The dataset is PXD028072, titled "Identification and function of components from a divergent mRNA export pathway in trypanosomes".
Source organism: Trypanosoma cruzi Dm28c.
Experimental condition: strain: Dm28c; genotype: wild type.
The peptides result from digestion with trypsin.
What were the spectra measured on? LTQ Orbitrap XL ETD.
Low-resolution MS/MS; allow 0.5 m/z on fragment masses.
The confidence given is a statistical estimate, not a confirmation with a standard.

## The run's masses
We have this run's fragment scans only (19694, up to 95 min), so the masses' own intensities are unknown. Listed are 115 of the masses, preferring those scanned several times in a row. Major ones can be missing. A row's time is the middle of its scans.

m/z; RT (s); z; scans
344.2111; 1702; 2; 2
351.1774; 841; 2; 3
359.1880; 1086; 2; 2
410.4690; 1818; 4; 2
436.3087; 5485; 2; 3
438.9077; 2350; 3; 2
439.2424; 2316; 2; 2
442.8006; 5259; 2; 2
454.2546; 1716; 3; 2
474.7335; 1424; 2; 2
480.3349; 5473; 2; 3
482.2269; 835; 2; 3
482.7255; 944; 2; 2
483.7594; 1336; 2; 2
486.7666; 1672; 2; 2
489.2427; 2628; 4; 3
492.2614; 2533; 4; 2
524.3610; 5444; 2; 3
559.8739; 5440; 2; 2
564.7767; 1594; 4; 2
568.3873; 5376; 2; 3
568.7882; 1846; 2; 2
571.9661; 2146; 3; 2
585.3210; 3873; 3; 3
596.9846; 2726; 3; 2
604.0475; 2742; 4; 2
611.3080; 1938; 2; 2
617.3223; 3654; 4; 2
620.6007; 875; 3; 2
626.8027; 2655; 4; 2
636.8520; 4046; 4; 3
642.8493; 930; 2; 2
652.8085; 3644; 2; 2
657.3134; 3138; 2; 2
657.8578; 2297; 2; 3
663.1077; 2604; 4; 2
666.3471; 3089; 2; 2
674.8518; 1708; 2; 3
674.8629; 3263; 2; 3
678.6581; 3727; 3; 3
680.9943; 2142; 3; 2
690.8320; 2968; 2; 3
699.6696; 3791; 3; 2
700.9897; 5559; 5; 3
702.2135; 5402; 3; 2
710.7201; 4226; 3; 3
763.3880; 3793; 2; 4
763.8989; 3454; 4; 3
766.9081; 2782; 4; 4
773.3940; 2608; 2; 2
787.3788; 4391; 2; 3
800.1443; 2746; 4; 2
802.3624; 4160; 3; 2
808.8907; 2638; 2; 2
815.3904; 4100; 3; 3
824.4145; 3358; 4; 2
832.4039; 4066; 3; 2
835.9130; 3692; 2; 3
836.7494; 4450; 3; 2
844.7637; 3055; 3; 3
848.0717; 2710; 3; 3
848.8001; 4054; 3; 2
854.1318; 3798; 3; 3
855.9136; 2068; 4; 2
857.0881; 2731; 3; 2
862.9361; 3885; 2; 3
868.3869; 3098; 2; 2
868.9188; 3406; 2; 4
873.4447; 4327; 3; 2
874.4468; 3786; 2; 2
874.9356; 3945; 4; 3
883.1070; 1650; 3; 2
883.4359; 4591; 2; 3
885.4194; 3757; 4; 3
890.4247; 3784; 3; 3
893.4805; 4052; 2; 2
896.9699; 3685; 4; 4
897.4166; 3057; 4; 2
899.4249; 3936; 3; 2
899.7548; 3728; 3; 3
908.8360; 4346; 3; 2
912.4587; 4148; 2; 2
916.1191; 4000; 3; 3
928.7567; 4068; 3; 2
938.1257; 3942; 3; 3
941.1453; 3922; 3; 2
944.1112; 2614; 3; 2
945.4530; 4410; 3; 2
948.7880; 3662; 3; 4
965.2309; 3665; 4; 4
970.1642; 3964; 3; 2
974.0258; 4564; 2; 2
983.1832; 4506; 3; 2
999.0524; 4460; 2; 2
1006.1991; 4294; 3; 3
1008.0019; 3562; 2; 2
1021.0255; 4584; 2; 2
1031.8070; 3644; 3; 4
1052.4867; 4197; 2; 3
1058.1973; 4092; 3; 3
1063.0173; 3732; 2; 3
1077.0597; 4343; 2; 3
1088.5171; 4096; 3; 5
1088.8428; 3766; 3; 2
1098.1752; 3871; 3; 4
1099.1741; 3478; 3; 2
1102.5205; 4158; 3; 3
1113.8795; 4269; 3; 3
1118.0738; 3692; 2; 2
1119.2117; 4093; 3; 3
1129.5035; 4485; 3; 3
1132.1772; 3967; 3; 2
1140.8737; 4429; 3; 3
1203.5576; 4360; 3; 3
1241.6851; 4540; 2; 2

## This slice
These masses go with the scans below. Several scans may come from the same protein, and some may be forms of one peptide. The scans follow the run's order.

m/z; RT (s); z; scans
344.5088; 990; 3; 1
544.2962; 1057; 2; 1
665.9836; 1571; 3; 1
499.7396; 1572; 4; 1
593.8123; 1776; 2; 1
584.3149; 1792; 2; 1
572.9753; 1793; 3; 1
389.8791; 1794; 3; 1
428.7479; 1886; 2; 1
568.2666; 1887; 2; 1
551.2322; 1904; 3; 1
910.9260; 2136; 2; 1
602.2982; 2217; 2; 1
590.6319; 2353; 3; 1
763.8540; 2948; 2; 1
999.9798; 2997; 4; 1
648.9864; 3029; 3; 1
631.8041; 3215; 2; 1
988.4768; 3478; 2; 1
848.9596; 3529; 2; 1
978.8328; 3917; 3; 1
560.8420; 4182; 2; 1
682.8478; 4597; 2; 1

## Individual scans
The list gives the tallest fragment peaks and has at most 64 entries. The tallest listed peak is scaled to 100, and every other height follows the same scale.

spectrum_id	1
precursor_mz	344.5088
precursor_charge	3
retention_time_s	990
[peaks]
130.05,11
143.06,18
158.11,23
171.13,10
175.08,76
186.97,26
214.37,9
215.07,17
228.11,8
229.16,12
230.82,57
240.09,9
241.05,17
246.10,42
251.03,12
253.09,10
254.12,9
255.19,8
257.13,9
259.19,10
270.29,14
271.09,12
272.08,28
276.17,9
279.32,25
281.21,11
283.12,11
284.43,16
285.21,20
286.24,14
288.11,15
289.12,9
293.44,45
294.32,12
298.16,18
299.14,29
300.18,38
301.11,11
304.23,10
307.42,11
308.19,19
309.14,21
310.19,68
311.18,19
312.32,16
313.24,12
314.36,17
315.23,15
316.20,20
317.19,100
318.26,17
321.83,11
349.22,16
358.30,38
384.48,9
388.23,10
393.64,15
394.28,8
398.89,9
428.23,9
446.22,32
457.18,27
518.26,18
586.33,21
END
Matched peaks: 317.19 y3+; 175.08 y1+; 310.19 b3-H2O+; 293.44 b5++; 246.10 y2+; 358.30 b6++; 300.18 a3+; 446.22 y4+; 299.14 y3-H2O+; 457.18 b4+; 158.11 y1-NH3+; 586.33 b5+; 393.64 b7++; 288.11 y5++; 229.16 a2+ or b4++; 388.23 y7++; 257.13 b2+; 240.09 b2-NH3+; 228.11 y2-H2O+
Likeliest peptide: KQAEEEAAR, probability 0.99

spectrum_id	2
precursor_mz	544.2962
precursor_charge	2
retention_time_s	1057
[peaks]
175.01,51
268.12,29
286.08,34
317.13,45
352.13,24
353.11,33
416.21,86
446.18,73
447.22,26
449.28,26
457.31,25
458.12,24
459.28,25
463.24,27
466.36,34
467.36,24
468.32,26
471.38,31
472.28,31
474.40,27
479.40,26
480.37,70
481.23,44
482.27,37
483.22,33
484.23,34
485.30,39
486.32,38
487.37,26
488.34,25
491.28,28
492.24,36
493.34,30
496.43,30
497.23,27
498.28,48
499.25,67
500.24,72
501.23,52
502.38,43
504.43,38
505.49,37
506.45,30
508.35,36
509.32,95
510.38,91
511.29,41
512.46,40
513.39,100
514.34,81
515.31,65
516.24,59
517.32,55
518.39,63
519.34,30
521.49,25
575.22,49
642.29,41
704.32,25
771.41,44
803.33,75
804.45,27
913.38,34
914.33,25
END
Matched peaks: 803.33 y7+; 446.18 y4+; 480.37 y8++; 175.01 y1+; 575.22 y5+; 317.13 y3+; 771.41 b6+; 642.29 b5+; 913.38 b8+; 268.12 b2-NH3+; 804.45 y7+ isotope; 447.22 y4+ isotope; 914.33 b8+ isotope; 457.31 b8++; 704.32 y6+
Likeliest peptide: KRVEEEAAR, probability 0.98

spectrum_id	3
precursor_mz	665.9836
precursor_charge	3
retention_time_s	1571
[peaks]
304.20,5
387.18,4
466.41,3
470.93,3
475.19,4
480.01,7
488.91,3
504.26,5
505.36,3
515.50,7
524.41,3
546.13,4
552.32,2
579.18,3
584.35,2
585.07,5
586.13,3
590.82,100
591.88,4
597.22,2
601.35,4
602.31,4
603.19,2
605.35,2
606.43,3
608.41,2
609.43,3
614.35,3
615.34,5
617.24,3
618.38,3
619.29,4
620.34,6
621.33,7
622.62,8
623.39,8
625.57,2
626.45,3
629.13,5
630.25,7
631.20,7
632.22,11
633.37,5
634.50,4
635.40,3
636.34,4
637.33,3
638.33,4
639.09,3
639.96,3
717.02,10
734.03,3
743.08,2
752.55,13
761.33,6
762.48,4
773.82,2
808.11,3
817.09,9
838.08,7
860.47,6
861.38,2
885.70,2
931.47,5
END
Matched peaks: 590.82 y16+++; 752.55 y14++; 632.22 y5+; 717.02 y13++; 817.09 y15++; 860.47 y7+; 304.20 y2+; 633.37 y5+ isotope; 504.26 y4+; 931.47 y8+; 475.19 b4-H2O+; 614.35 y5-H2O+; 552.32 y10++; 861.38 y7+ isotope
Likeliest peptide: EPHEATNNTAAVEKAEER, probability 0.99

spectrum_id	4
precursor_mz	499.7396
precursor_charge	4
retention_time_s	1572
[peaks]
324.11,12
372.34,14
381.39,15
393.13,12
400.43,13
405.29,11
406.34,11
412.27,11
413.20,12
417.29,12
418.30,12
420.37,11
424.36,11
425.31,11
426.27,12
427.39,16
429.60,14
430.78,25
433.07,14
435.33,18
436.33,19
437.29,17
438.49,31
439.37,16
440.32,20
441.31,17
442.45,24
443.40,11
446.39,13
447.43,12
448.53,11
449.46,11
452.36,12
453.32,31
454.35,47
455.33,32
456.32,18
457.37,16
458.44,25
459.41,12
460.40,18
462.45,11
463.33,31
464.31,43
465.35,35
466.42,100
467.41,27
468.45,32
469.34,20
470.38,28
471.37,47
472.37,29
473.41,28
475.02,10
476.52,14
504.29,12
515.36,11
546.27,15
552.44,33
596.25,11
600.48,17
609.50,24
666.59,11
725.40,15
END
Matched peaks: 466.42 y8++; 552.44 y10++; 609.50 y11++ or b12-H2O++; 433.07 y3+; 504.29 y4+; 666.59 y12++
Likeliest peptide: EPHEATNNTAAVEKAEER, probability 0.90

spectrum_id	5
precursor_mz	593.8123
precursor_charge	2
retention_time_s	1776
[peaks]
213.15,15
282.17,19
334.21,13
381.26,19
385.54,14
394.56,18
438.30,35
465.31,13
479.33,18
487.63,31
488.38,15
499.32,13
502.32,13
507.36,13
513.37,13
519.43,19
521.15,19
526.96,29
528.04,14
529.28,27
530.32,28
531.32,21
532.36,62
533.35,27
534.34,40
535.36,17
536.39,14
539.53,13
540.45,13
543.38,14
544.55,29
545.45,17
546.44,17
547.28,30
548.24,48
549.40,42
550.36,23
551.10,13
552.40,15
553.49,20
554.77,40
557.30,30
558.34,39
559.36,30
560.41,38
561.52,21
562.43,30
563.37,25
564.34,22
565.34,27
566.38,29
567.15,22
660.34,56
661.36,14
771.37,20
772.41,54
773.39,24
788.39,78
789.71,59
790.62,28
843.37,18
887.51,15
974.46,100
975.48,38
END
Matched peaks: 974.46 y9+; 788.39 y7+; 532.36 y5+; 660.34 y6+; 975.48 y9+ isotope; 487.63 y9++; 533.35 y5+ isotope; 771.37 y7-NH3+; 282.17 b3-H2O+; 381.26 b4-H2O+; 213.15 b2+; 887.51 y8+; 661.36 y6+ isotope
Likeliest peptide: VISVQQNDAGR, probability 0.99

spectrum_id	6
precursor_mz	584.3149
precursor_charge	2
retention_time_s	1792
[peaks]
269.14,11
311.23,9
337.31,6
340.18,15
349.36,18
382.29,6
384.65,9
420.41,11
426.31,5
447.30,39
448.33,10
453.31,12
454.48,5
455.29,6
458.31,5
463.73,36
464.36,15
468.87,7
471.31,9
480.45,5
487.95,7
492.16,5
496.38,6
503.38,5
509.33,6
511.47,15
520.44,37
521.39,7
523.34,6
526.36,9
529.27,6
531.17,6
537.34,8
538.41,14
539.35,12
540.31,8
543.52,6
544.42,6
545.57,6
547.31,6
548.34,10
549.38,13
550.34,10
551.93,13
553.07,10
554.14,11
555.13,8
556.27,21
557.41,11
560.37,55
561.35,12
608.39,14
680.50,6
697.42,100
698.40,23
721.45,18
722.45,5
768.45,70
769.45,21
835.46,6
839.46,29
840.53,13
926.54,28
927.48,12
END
Matched peaks: 697.42 y6+; 768.45 y7+; 560.37 y5+; 447.30 y4+; 520.44 y10++; 463.73 y9++; 839.46 y8+; 926.54 y9+; 698.40 y6+ isotope; 769.45 y7+ isotope; 721.45 b8+; 349.36 y6++; 608.39 b7+; 840.53 y8+ isotope; 453.31 b6-H2O+; 561.35 y5+ isotope; 927.48 y9+ isotope; 420.41 y8++; 448.33 y4+ isotope; 471.31 b6+; 311.23 b4-H2O+; 835.46 b9+; 382.29 b5-H2O+; 722.45 b8+ isotope
Likeliest peptide: GALSAAHLNSAR, probability 0.99

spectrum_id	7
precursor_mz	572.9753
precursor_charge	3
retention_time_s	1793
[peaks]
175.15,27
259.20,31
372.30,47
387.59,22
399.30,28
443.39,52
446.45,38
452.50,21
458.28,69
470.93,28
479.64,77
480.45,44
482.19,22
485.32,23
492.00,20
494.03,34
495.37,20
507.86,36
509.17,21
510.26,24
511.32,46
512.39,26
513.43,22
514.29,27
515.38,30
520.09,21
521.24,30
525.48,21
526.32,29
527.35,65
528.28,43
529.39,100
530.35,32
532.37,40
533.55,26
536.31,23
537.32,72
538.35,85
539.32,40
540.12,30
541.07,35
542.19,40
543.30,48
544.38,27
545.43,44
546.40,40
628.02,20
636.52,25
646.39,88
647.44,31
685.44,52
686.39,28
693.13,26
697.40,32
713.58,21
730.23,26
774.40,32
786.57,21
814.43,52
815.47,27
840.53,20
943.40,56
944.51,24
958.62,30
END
Matched peaks: 646.39 y6+; 458.28 b4+; 943.40 b8+; 685.44 b6+; 814.43 b7+; 446.45 y4+; 774.40 y7+; 647.44 y6+ isotope; 259.20 y7+++; 686.39 b6+ isotope; 815.47 b7+ isotope; 693.13 b12++; 636.52 b11++; 944.51 b8+ isotope; 536.31 b9++; 387.59 y10+++ or y7++; 452.50 y8++
Likeliest peptide: TRAEVQEEKAELSVK, probability 0.99

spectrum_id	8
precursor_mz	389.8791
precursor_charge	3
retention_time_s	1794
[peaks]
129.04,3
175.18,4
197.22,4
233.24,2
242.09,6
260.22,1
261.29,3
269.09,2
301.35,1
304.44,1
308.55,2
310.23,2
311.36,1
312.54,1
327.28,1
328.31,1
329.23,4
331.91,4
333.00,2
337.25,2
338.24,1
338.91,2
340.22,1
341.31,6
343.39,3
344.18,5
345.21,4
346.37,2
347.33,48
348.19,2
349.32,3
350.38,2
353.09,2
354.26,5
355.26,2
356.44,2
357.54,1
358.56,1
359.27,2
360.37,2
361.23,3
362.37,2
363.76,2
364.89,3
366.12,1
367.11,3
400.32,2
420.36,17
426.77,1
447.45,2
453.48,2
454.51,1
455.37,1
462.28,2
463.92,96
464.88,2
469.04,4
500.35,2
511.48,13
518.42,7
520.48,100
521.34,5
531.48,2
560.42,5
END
Same neutral mass as scan 6, in a different charge state and at about the same time. The peaks in common include that scan's y5+, y6++, y8++, y9++ and y10++.
Matched peaks: 520.48 y10++; 463.92 y9++; 347.33 y10+++; 420.36 y8++; 511.48 y10-H2O++; 242.09 b3+; 560.42 y5+; 175.18 y1+; 329.23 b4+; 349.32 y6++; 129.04 b2+
Likeliest peptide: GALSAAHLNSAR, probability 0.99

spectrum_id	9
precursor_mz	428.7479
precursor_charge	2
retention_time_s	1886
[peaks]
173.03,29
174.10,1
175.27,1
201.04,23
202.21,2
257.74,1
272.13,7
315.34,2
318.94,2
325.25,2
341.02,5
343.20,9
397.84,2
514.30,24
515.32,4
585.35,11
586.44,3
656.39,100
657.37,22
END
Matched peaks: 656.39 y6+; 173.03 a2+; 514.30 y4+; 201.04 b2+; 657.37 y6+ isotope; 585.35 y5+; 343.20 b4+; 272.13 b3+; 515.32 y4+ isotope; 586.44 y5+ isotope
Likeliest peptide: TVAAPIER, probability 0.80

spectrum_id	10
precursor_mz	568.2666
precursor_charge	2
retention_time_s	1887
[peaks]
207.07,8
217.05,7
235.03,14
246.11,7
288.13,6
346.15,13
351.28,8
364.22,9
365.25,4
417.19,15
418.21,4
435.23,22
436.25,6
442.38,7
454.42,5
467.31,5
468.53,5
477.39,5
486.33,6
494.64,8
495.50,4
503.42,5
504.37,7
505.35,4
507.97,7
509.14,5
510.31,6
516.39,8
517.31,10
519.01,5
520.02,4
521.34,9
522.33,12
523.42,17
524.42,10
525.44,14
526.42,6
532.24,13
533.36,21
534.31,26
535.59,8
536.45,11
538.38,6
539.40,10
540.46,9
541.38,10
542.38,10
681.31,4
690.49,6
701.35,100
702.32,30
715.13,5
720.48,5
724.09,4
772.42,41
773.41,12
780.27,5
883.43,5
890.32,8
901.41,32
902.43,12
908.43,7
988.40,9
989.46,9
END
Matched peaks: 701.35 y6+; 772.42 y7+; 901.41 y8+; 702.32 y6+ isotope; 435.23 b4+; 417.19 b4-H2O+; 235.03 b2+; 346.15 b3-H2O+; 532.24 b5+; 773.41 y7+ isotope; 902.43 y8+ isotope; 364.22 b3+; 989.46 b9+; 988.40 y9+; 494.64 y9++; 890.32 b8+; 207.07 a2+; 351.28 y6++; 246.11 y2+; 217.05 b2-H2O+; 436.25 b4+ isotope; 883.43 y8-H2O+
Likeliest peptide: FSEAPNEDVK, probability 0.99

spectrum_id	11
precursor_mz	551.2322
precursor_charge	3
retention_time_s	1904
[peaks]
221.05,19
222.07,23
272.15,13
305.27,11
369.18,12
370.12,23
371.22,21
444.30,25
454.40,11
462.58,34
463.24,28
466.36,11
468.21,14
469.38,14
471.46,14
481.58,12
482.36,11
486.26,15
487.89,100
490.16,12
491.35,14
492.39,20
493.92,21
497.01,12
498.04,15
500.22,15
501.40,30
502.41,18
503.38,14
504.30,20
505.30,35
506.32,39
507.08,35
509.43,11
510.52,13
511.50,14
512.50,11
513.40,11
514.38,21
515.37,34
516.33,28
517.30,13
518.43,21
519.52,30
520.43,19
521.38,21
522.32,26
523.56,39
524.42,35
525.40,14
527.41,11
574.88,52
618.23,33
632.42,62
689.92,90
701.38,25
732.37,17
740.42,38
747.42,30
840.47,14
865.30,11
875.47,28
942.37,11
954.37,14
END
Matched peaks: 689.92 y13++; 632.42 y12++; 574.88 y11++; 740.42 y14++; 501.40 y10++; 444.30 y9++; 701.38 y7+; 504.30 b5+; 305.27 y3+
Likeliest peptide: DGTDDFNSVGHSDSAK, probability 0.99

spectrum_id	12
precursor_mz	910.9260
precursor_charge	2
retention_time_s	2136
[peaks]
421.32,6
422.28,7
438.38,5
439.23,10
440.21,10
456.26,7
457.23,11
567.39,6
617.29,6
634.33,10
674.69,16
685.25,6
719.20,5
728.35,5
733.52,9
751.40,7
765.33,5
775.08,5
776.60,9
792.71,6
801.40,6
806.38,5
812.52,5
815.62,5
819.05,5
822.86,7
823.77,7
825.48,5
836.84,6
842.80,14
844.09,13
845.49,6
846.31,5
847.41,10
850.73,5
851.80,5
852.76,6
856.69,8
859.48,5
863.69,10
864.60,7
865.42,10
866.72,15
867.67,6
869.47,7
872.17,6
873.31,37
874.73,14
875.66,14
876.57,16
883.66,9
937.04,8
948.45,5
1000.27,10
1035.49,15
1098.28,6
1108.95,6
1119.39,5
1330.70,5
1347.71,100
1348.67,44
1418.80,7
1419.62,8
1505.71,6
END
Matched peaks: 1347.71 y12+; 1348.67 y12+ isotope; 873.31 b9+; 1035.49 y9+; 457.23 b5-NH3+; 847.41 y7+; 634.33 y5+; 733.52 y6+; 456.26 b5-H2O+; 1418.80 y13+; 1505.71 y14+; 617.29 y5-NH3+; 1330.70 y12-NH3+; 948.45 y8+
Likeliest peptide: SNNSAPTNSTNVQVEMK, probability 0.99

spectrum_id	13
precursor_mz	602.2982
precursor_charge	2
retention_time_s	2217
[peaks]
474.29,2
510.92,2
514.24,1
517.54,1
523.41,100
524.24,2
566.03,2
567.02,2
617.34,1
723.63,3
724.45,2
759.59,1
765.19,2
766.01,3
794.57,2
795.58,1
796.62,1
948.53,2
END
Matched peaks: 523.41 y9++; 948.53 y8+
Likeliest peptide: ASPPFTEPTEK, probability 0.80

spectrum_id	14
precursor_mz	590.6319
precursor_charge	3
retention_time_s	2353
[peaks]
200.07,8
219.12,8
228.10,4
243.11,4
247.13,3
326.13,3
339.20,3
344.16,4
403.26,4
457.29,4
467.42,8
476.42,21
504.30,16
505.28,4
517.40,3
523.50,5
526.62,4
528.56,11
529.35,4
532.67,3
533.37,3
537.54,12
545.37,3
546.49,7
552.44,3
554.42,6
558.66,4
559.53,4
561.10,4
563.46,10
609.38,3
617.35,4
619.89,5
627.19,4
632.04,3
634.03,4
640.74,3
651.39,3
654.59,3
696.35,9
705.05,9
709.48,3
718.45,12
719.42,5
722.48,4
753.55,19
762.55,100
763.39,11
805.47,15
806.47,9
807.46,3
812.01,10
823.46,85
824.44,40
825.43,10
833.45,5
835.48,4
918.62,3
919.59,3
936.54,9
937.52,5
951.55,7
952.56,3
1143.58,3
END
Matched peaks: 762.55 y16++; 504.30 y6+; 718.45 y8+; 812.01 y17++; 563.46 y13-H2O++; 705.05 y15++; 219.12 a2+; 833.45 y9+; 719.42 y8+ isotope; 627.19 b5+; 403.26 y5+; 617.35 y7+; 505.28 y6+ isotope; 344.16 b3-H2O+; 634.03 b12++; 247.13 b2+; 609.38 b5-H2O+; 1143.58 y13+
Likeliest peptide: FVDQHPGGVDTLTGAAGK, probability 0.99

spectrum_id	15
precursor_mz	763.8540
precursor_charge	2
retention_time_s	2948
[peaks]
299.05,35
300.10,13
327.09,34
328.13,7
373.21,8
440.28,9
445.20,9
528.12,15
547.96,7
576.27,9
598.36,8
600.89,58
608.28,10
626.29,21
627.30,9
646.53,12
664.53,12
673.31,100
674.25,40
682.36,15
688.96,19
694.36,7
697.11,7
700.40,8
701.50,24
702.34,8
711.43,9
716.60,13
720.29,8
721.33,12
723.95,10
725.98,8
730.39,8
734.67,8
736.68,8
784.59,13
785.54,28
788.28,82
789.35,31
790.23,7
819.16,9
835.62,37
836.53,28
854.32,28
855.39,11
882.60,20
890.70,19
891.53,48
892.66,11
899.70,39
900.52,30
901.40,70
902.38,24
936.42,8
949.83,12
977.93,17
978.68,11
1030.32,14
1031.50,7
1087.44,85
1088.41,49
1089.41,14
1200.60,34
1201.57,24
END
Matched peaks: 673.31 y6+; 1087.44 y10+; 788.28 y7+; 901.40 y8+; 600.89 y11++; 1088.41 y10+ isotope; 674.25 y6+ isotope; 299.05 a2+; 1200.60 y11+; 327.09 b2+; 789.35 y7+ isotope; 854.32 b7+; 1201.57 y11+ isotope; 902.38 y8+ isotope; 626.29 b5+; 682.36 y12++; 1030.32 y9+; 721.33 b6-H2O+; 855.39 b7+ isotope; 608.28 b5-H2O+; 627.30 b5+ isotope; 440.28 b3+; 576.27 y5+; 445.20 y4-NH3+; 1031.50 y9+ isotope
Likeliest peptide: YYIGELDPNDAEK, probability 0.99

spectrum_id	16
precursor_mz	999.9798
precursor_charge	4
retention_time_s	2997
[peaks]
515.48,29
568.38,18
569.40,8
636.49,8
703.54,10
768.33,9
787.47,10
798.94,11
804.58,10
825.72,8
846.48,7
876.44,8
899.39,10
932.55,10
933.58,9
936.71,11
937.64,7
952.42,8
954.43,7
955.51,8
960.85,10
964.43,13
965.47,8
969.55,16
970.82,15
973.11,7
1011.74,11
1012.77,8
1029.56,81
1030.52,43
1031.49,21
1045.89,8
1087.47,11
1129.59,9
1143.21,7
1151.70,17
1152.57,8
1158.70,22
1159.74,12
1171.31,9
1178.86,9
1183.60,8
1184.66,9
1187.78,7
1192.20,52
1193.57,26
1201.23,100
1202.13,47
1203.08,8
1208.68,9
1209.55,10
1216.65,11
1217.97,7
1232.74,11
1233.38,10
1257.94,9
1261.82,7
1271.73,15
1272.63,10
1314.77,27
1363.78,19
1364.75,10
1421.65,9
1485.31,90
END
Matched peaks: 1201.23 b23++; 1029.56 y10+; 1192.20 b23-H2O++; 1030.52 y10+ isotope; 515.48 y10++; 1158.70 y11+; 1363.78 b26++; 1151.70 b22++; 1271.73 y12+; 1159.74 y11+ isotope; 1216.65 b13+; 798.94 y15++; 804.58 y7+; 703.54 y6+; 932.55 y9+; 1272.63 y12+ isotope; 787.47 y7-NH3+ or b16++; 1184.66 y33+++; 636.49 y12++; 973.11 b19++
Likeliest peptide: TAADSPSNTGENAQTQNKEEVEVPEVIEPGATSEIAQR, probability 0.90

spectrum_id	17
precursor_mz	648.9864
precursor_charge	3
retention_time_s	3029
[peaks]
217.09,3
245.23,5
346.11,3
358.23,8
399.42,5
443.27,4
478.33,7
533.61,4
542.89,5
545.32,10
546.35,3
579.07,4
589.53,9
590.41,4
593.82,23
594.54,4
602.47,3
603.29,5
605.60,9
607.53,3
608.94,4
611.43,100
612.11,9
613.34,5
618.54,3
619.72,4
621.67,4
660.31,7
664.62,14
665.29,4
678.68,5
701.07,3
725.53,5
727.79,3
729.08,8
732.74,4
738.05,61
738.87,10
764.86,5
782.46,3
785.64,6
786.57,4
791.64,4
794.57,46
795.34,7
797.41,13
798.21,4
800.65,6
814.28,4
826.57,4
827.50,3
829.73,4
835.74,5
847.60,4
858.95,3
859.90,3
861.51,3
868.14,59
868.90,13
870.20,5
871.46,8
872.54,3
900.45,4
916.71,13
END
Matched peaks: 611.43 y17+++; 738.05 y14++; 868.14 y16++; 794.57 y15++; 664.62 y13++; 916.71 y17++; 797.41 y8+; 545.32 y6+; 358.23 b3+; 478.33 y10++; 660.31 y7+; 542.89 y11++; 798.21 y8+ isotope; 861.51 b7+; 546.35 y6+ isotope; 346.11 y3+
Likeliest peptide: LPFLFNEEGTHDGAAAQK, probability 0.85; or LPFLFNEESAHDGAAAQK, probability 0.05
More than one peptide fits the precursor and some of the fragments.

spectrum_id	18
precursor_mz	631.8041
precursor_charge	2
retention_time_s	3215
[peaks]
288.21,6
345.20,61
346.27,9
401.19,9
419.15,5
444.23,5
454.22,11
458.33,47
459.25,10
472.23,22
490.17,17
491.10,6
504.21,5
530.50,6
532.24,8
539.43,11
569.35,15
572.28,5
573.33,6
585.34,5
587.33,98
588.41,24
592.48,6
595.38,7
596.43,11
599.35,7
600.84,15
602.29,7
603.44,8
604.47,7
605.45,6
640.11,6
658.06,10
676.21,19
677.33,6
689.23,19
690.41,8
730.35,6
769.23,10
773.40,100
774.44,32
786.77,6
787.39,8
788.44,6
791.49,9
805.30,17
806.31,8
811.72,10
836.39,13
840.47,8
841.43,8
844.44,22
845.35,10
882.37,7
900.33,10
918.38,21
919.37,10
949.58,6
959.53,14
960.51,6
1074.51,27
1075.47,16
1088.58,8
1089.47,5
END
Matched peaks: 773.40 y6+; 587.33 y5+; 345.20 y3+; 458.33 y4+; 774.44 y6+ isotope; 1074.51 y9+; 472.23 b5-H2O+; 844.44 y7+; 918.38 b8+; 676.21 b6+; 805.30 b7+; 490.17 b5+; 1075.47 y9+ isotope; 569.35 y5-H2O+; 959.53 y8+; 459.25 y4+ isotope; 845.35 y7+ isotope; 900.33 b8-H2O+; 919.37 b8+ isotope; 401.19 b4-H2O+; 806.31 b7+ isotope; 1088.58 b10+; 787.39 b7-H2O+; 677.33 b6+ isotope; 960.51 y8+ isotope; 491.10 b5+ isotope; 288.21 y2+; 1089.47 b10+ isotope; 419.15 b4+
Likeliest peptide: STDDAWEIGLR, probability 0.99

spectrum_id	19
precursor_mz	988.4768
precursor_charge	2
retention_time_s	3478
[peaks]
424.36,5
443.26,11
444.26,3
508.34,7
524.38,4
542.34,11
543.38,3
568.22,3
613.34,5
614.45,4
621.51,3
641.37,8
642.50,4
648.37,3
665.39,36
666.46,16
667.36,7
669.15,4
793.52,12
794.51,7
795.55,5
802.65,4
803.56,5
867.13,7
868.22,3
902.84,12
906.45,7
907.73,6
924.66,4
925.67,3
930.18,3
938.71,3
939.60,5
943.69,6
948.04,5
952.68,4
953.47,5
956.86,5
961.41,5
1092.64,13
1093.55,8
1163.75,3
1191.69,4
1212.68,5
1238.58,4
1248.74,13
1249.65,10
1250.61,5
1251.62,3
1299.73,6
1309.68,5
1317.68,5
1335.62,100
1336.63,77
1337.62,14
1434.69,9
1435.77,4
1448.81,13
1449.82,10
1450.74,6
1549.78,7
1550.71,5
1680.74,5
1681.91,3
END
Matched peaks: 1335.62 y11+; 1336.63 y11+ isotope; 542.34 b5+; 1434.69 y12+; 641.37 b6+; 667.36 y5+; 1549.78 y13+; 613.34 a6+; 1550.71 y13+ isotope; 1317.68 y11-H2O+; 1680.74 y14+; 1309.68 b12+; 524.38 b5-H2O+; 1435.77 y12+ isotope; 642.50 b6+ isotope; 1238.58 y10+; 568.22 y4+; 543.38 b5+ isotope; 1681.91 y14+ isotope
Likeliest peptide: VPVMDVPSYGTYVEYTR, probability 0.99

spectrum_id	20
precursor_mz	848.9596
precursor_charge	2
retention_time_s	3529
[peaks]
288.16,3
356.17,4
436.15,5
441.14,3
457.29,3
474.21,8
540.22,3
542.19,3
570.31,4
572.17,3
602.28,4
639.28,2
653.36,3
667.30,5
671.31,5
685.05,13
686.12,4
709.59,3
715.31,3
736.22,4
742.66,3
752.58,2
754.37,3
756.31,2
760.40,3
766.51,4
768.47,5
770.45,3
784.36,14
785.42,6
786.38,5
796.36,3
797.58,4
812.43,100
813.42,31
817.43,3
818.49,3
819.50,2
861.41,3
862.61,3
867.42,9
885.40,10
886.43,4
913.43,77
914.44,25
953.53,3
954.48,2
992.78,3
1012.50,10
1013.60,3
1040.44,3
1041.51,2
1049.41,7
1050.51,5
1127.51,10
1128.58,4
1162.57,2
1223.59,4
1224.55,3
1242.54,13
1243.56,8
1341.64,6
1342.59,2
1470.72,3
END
Matched peaks: 812.43 y7+; 913.43 y8+; 813.42 y7+ isotope; 914.44 y8+ isotope; 784.36 b7+; 1242.54 y11+; 885.40 b8+; 1127.51 y10+; 1012.50 y9+; 867.42 b8-H2O+; 474.21 y4+; 1243.56 y11+ isotope; 1341.64 y12+; 785.42 b7+ isotope; 667.30 b6-H2O+; 671.31 y12++; 886.43 b8+ isotope; 602.28 y5+; 1223.59 b11+; 356.17 b3+; 570.31 b5+; 1128.58 y10+ isotope; 288.16 y2+; 715.31 y6+; 542.19 a5+; 1470.72 y13+; 1013.60 y9+ isotope; 1342.59 y12+ isotope; 756.31 a7+
Likeliest peptide: LLEVDDVTPLQGEIR, probability 0.99

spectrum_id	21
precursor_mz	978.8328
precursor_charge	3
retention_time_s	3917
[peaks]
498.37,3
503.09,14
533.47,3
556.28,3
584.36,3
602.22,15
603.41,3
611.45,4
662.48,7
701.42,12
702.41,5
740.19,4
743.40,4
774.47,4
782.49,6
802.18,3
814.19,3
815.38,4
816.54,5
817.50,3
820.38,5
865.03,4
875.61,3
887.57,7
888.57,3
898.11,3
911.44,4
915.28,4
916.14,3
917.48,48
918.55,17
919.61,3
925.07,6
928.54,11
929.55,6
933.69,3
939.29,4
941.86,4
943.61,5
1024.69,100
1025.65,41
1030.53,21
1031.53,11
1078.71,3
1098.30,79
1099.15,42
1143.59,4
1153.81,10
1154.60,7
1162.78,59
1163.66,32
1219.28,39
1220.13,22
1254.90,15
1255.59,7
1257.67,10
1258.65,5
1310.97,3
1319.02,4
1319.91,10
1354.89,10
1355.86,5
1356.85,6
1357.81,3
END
Matched peaks: 1024.69 y18++; 1098.30 y19++; 1162.78 y20++; 1219.28 y21++; 1254.90 y22++; 701.42 y6+; 1354.89 y24++; 1153.81 y20-H2O++; 887.57 b8+; 1255.59 b12-NH3+; 782.49 y13++; 702.41 y6+ isotope; 816.54 y7+; 611.45 b6+; 875.61 y15++; 498.37 b5+; 817.50 y7+ isotope; 1078.71 y9+; 888.57 b8+ isotope
Likeliest peptide: LLAEALEFPNSSVTIDRFDDNELVAR, probability 0.99

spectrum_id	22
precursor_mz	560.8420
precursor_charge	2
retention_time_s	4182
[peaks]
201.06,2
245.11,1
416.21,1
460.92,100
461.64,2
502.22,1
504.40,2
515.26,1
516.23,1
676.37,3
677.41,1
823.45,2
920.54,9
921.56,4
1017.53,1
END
Matched peaks: 460.92 y8++; 920.54 y8+; 921.56 y8+ isotope; 676.37 y6+; 504.40 y9++; 201.06 b2+; 416.21 y4+; 677.41 y6+ isotope
Likeliest peptide: LSPFLFVLGK, probability 0.99

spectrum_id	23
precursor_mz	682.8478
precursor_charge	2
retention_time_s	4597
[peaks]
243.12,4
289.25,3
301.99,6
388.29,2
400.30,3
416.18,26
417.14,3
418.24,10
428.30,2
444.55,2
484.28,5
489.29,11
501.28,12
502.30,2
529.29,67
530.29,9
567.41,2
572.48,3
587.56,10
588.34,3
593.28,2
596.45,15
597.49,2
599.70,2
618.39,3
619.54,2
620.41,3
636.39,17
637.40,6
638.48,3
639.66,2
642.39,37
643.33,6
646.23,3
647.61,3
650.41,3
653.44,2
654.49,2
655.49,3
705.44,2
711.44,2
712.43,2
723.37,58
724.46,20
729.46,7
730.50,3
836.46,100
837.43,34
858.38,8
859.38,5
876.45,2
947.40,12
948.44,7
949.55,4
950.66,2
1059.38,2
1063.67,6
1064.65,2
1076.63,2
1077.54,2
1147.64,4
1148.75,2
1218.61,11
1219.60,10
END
Matched peaks: 836.46 y8+; 529.29 b4+; 723.37 y7+; 642.39 b5+; 837.43 y8+ isotope; 416.18 b3+; 724.46 y7+ isotope; 636.39 y6+; 596.45 y11++; 501.28 a4+; 947.40 b8+; 1218.61 b11+; 489.29 y5+; 418.24 y4+; 587.56 y11-H2O++; 1219.60 b11+ isotope; 530.29 b4+ isotope; 858.38 b7-H2O+; 729.46 b6+; 948.44 b8+ isotope; 643.33 b5+ isotope; 637.40 y6+ isotope; 1063.67 y10+; 1147.64 b10+; 289.25 y3+; 417.14 b3+ isotope; 618.39 y6-H2O+; 400.30 y4-H2O+; 730.50 b6+ isotope; 876.45 b7+; 712.43 b6-NH3+; 388.29 a3+; 1148.75 b10+ isotope; 711.44 b6-H2O+; 1076.63 b9+; 1064.65 y10+ isotope
Likeliest peptide: [+42.0106]-MQNIISFAEAAK, probability 0.99

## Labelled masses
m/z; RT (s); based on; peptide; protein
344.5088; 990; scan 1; KQAEEEAAR; DUF7759 domain-containing protein (A0A7J6Y0V0)
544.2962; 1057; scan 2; KRVEEEAAR; a variant or close relative of DUF7759 domain-containing protein (A0A7J6Y0V0)
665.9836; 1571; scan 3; EPHEATNNTAAVEKAEER; DUF7759 domain-containing protein (A0A7J6Y0V0)
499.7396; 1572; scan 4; EPHEATNNTAAVEKAEER; DUF7759 domain-containing protein (A0A7J6Y0V0)
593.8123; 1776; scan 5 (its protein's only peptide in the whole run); VISVQQNDAGR; C3H1-type domain-containing protein (V5B0W6) (rests on one peptide)
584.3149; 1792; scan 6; GALSAAHLNSAR; Cation transporter (V5BC34)
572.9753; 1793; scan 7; TRAEVQEEKAELSVK; DUF7759 domain-containing protein (A0A7J6Y0V0)
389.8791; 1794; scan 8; GALSAAHLNSAR; Cation transporter (V5BC34)
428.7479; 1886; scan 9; TVAAPIER (uncertain); -
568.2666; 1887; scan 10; FSEAPNEDVK; a variant or close relative of DUF7759 domain-containing protein (A0A7J6Y0V0)
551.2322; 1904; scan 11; DGTDDFNSVGHSDSAK; Cytochrome b5-like protein (V5BDK0)
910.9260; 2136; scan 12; SNNSAPTNSTNVQVEMK; DUF7759 domain-containing protein (A0A7J6Y0V0)
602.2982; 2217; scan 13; ASPPFTEPTEK (uncertain); DUF7759 domain-containing protein (A0A7J6Y0V0), if the peptide is right
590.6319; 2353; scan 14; FVDQHPGGVDTLTGAAGK; Cytochrome b5-like protein (V5BDK0)
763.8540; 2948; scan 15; YYIGELDPNDAEK; Cytochrome b5-like protein (V5BDK0)
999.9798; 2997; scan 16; TAADSPSNTGENAQTQNKEEVEVPEVIEPGATSEIAQR; a variant or close relative of DUF7759 domain-containing protein (A0A7J6Y0V0)
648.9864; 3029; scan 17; LPFLFNEEGTHDGAAAQK; -
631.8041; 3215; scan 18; STDDAWEIGLR; DUF7759 domain-containing protein (A0A7J6Y0V0)
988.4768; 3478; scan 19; VPVMDVPSYGTYVEYTR; CTP synthase (V5BQU2)
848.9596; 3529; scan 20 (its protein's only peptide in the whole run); LLEVDDVTPLQGEIR; Uncharacterized protein (V5BRR9) (rests on one peptide)
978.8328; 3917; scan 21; LLAEALEFPNSSVTIDRFDDNELVAR; a variant or close relative of DUF7759 domain-containing protein (A0A7J6Y0V0)
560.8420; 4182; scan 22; LSPFLFVLGK; Cation transporter (V5BC34)
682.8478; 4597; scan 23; [+42.0106]-MQNIISFAEAAK; Cytochrome b5-like protein (V5BDK0)

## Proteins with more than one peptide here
- Scans 1, 2, 3, 4, 7, 10, 12, 16, 18 and 21: 9 peptides of DUF7759 domain-containing protein (ECC02_006783, A0A7J6Y0V0) or of its close relatives. Scan 13 may belong here too.
- Scans 6, 8 and 22: 2 peptides of Cation transporter (TCDM_06385, V5BC34). These scans cover residues 67-76 and 195-206 of its 370 residues.
- Scans 11, 14, 15 and 23: 4 peptides of Cytochrome b5-like protein (TCDM_14504, V5BDK0). These scans cover residues 1-12, 33-66 and 72-84 of its 116 residues.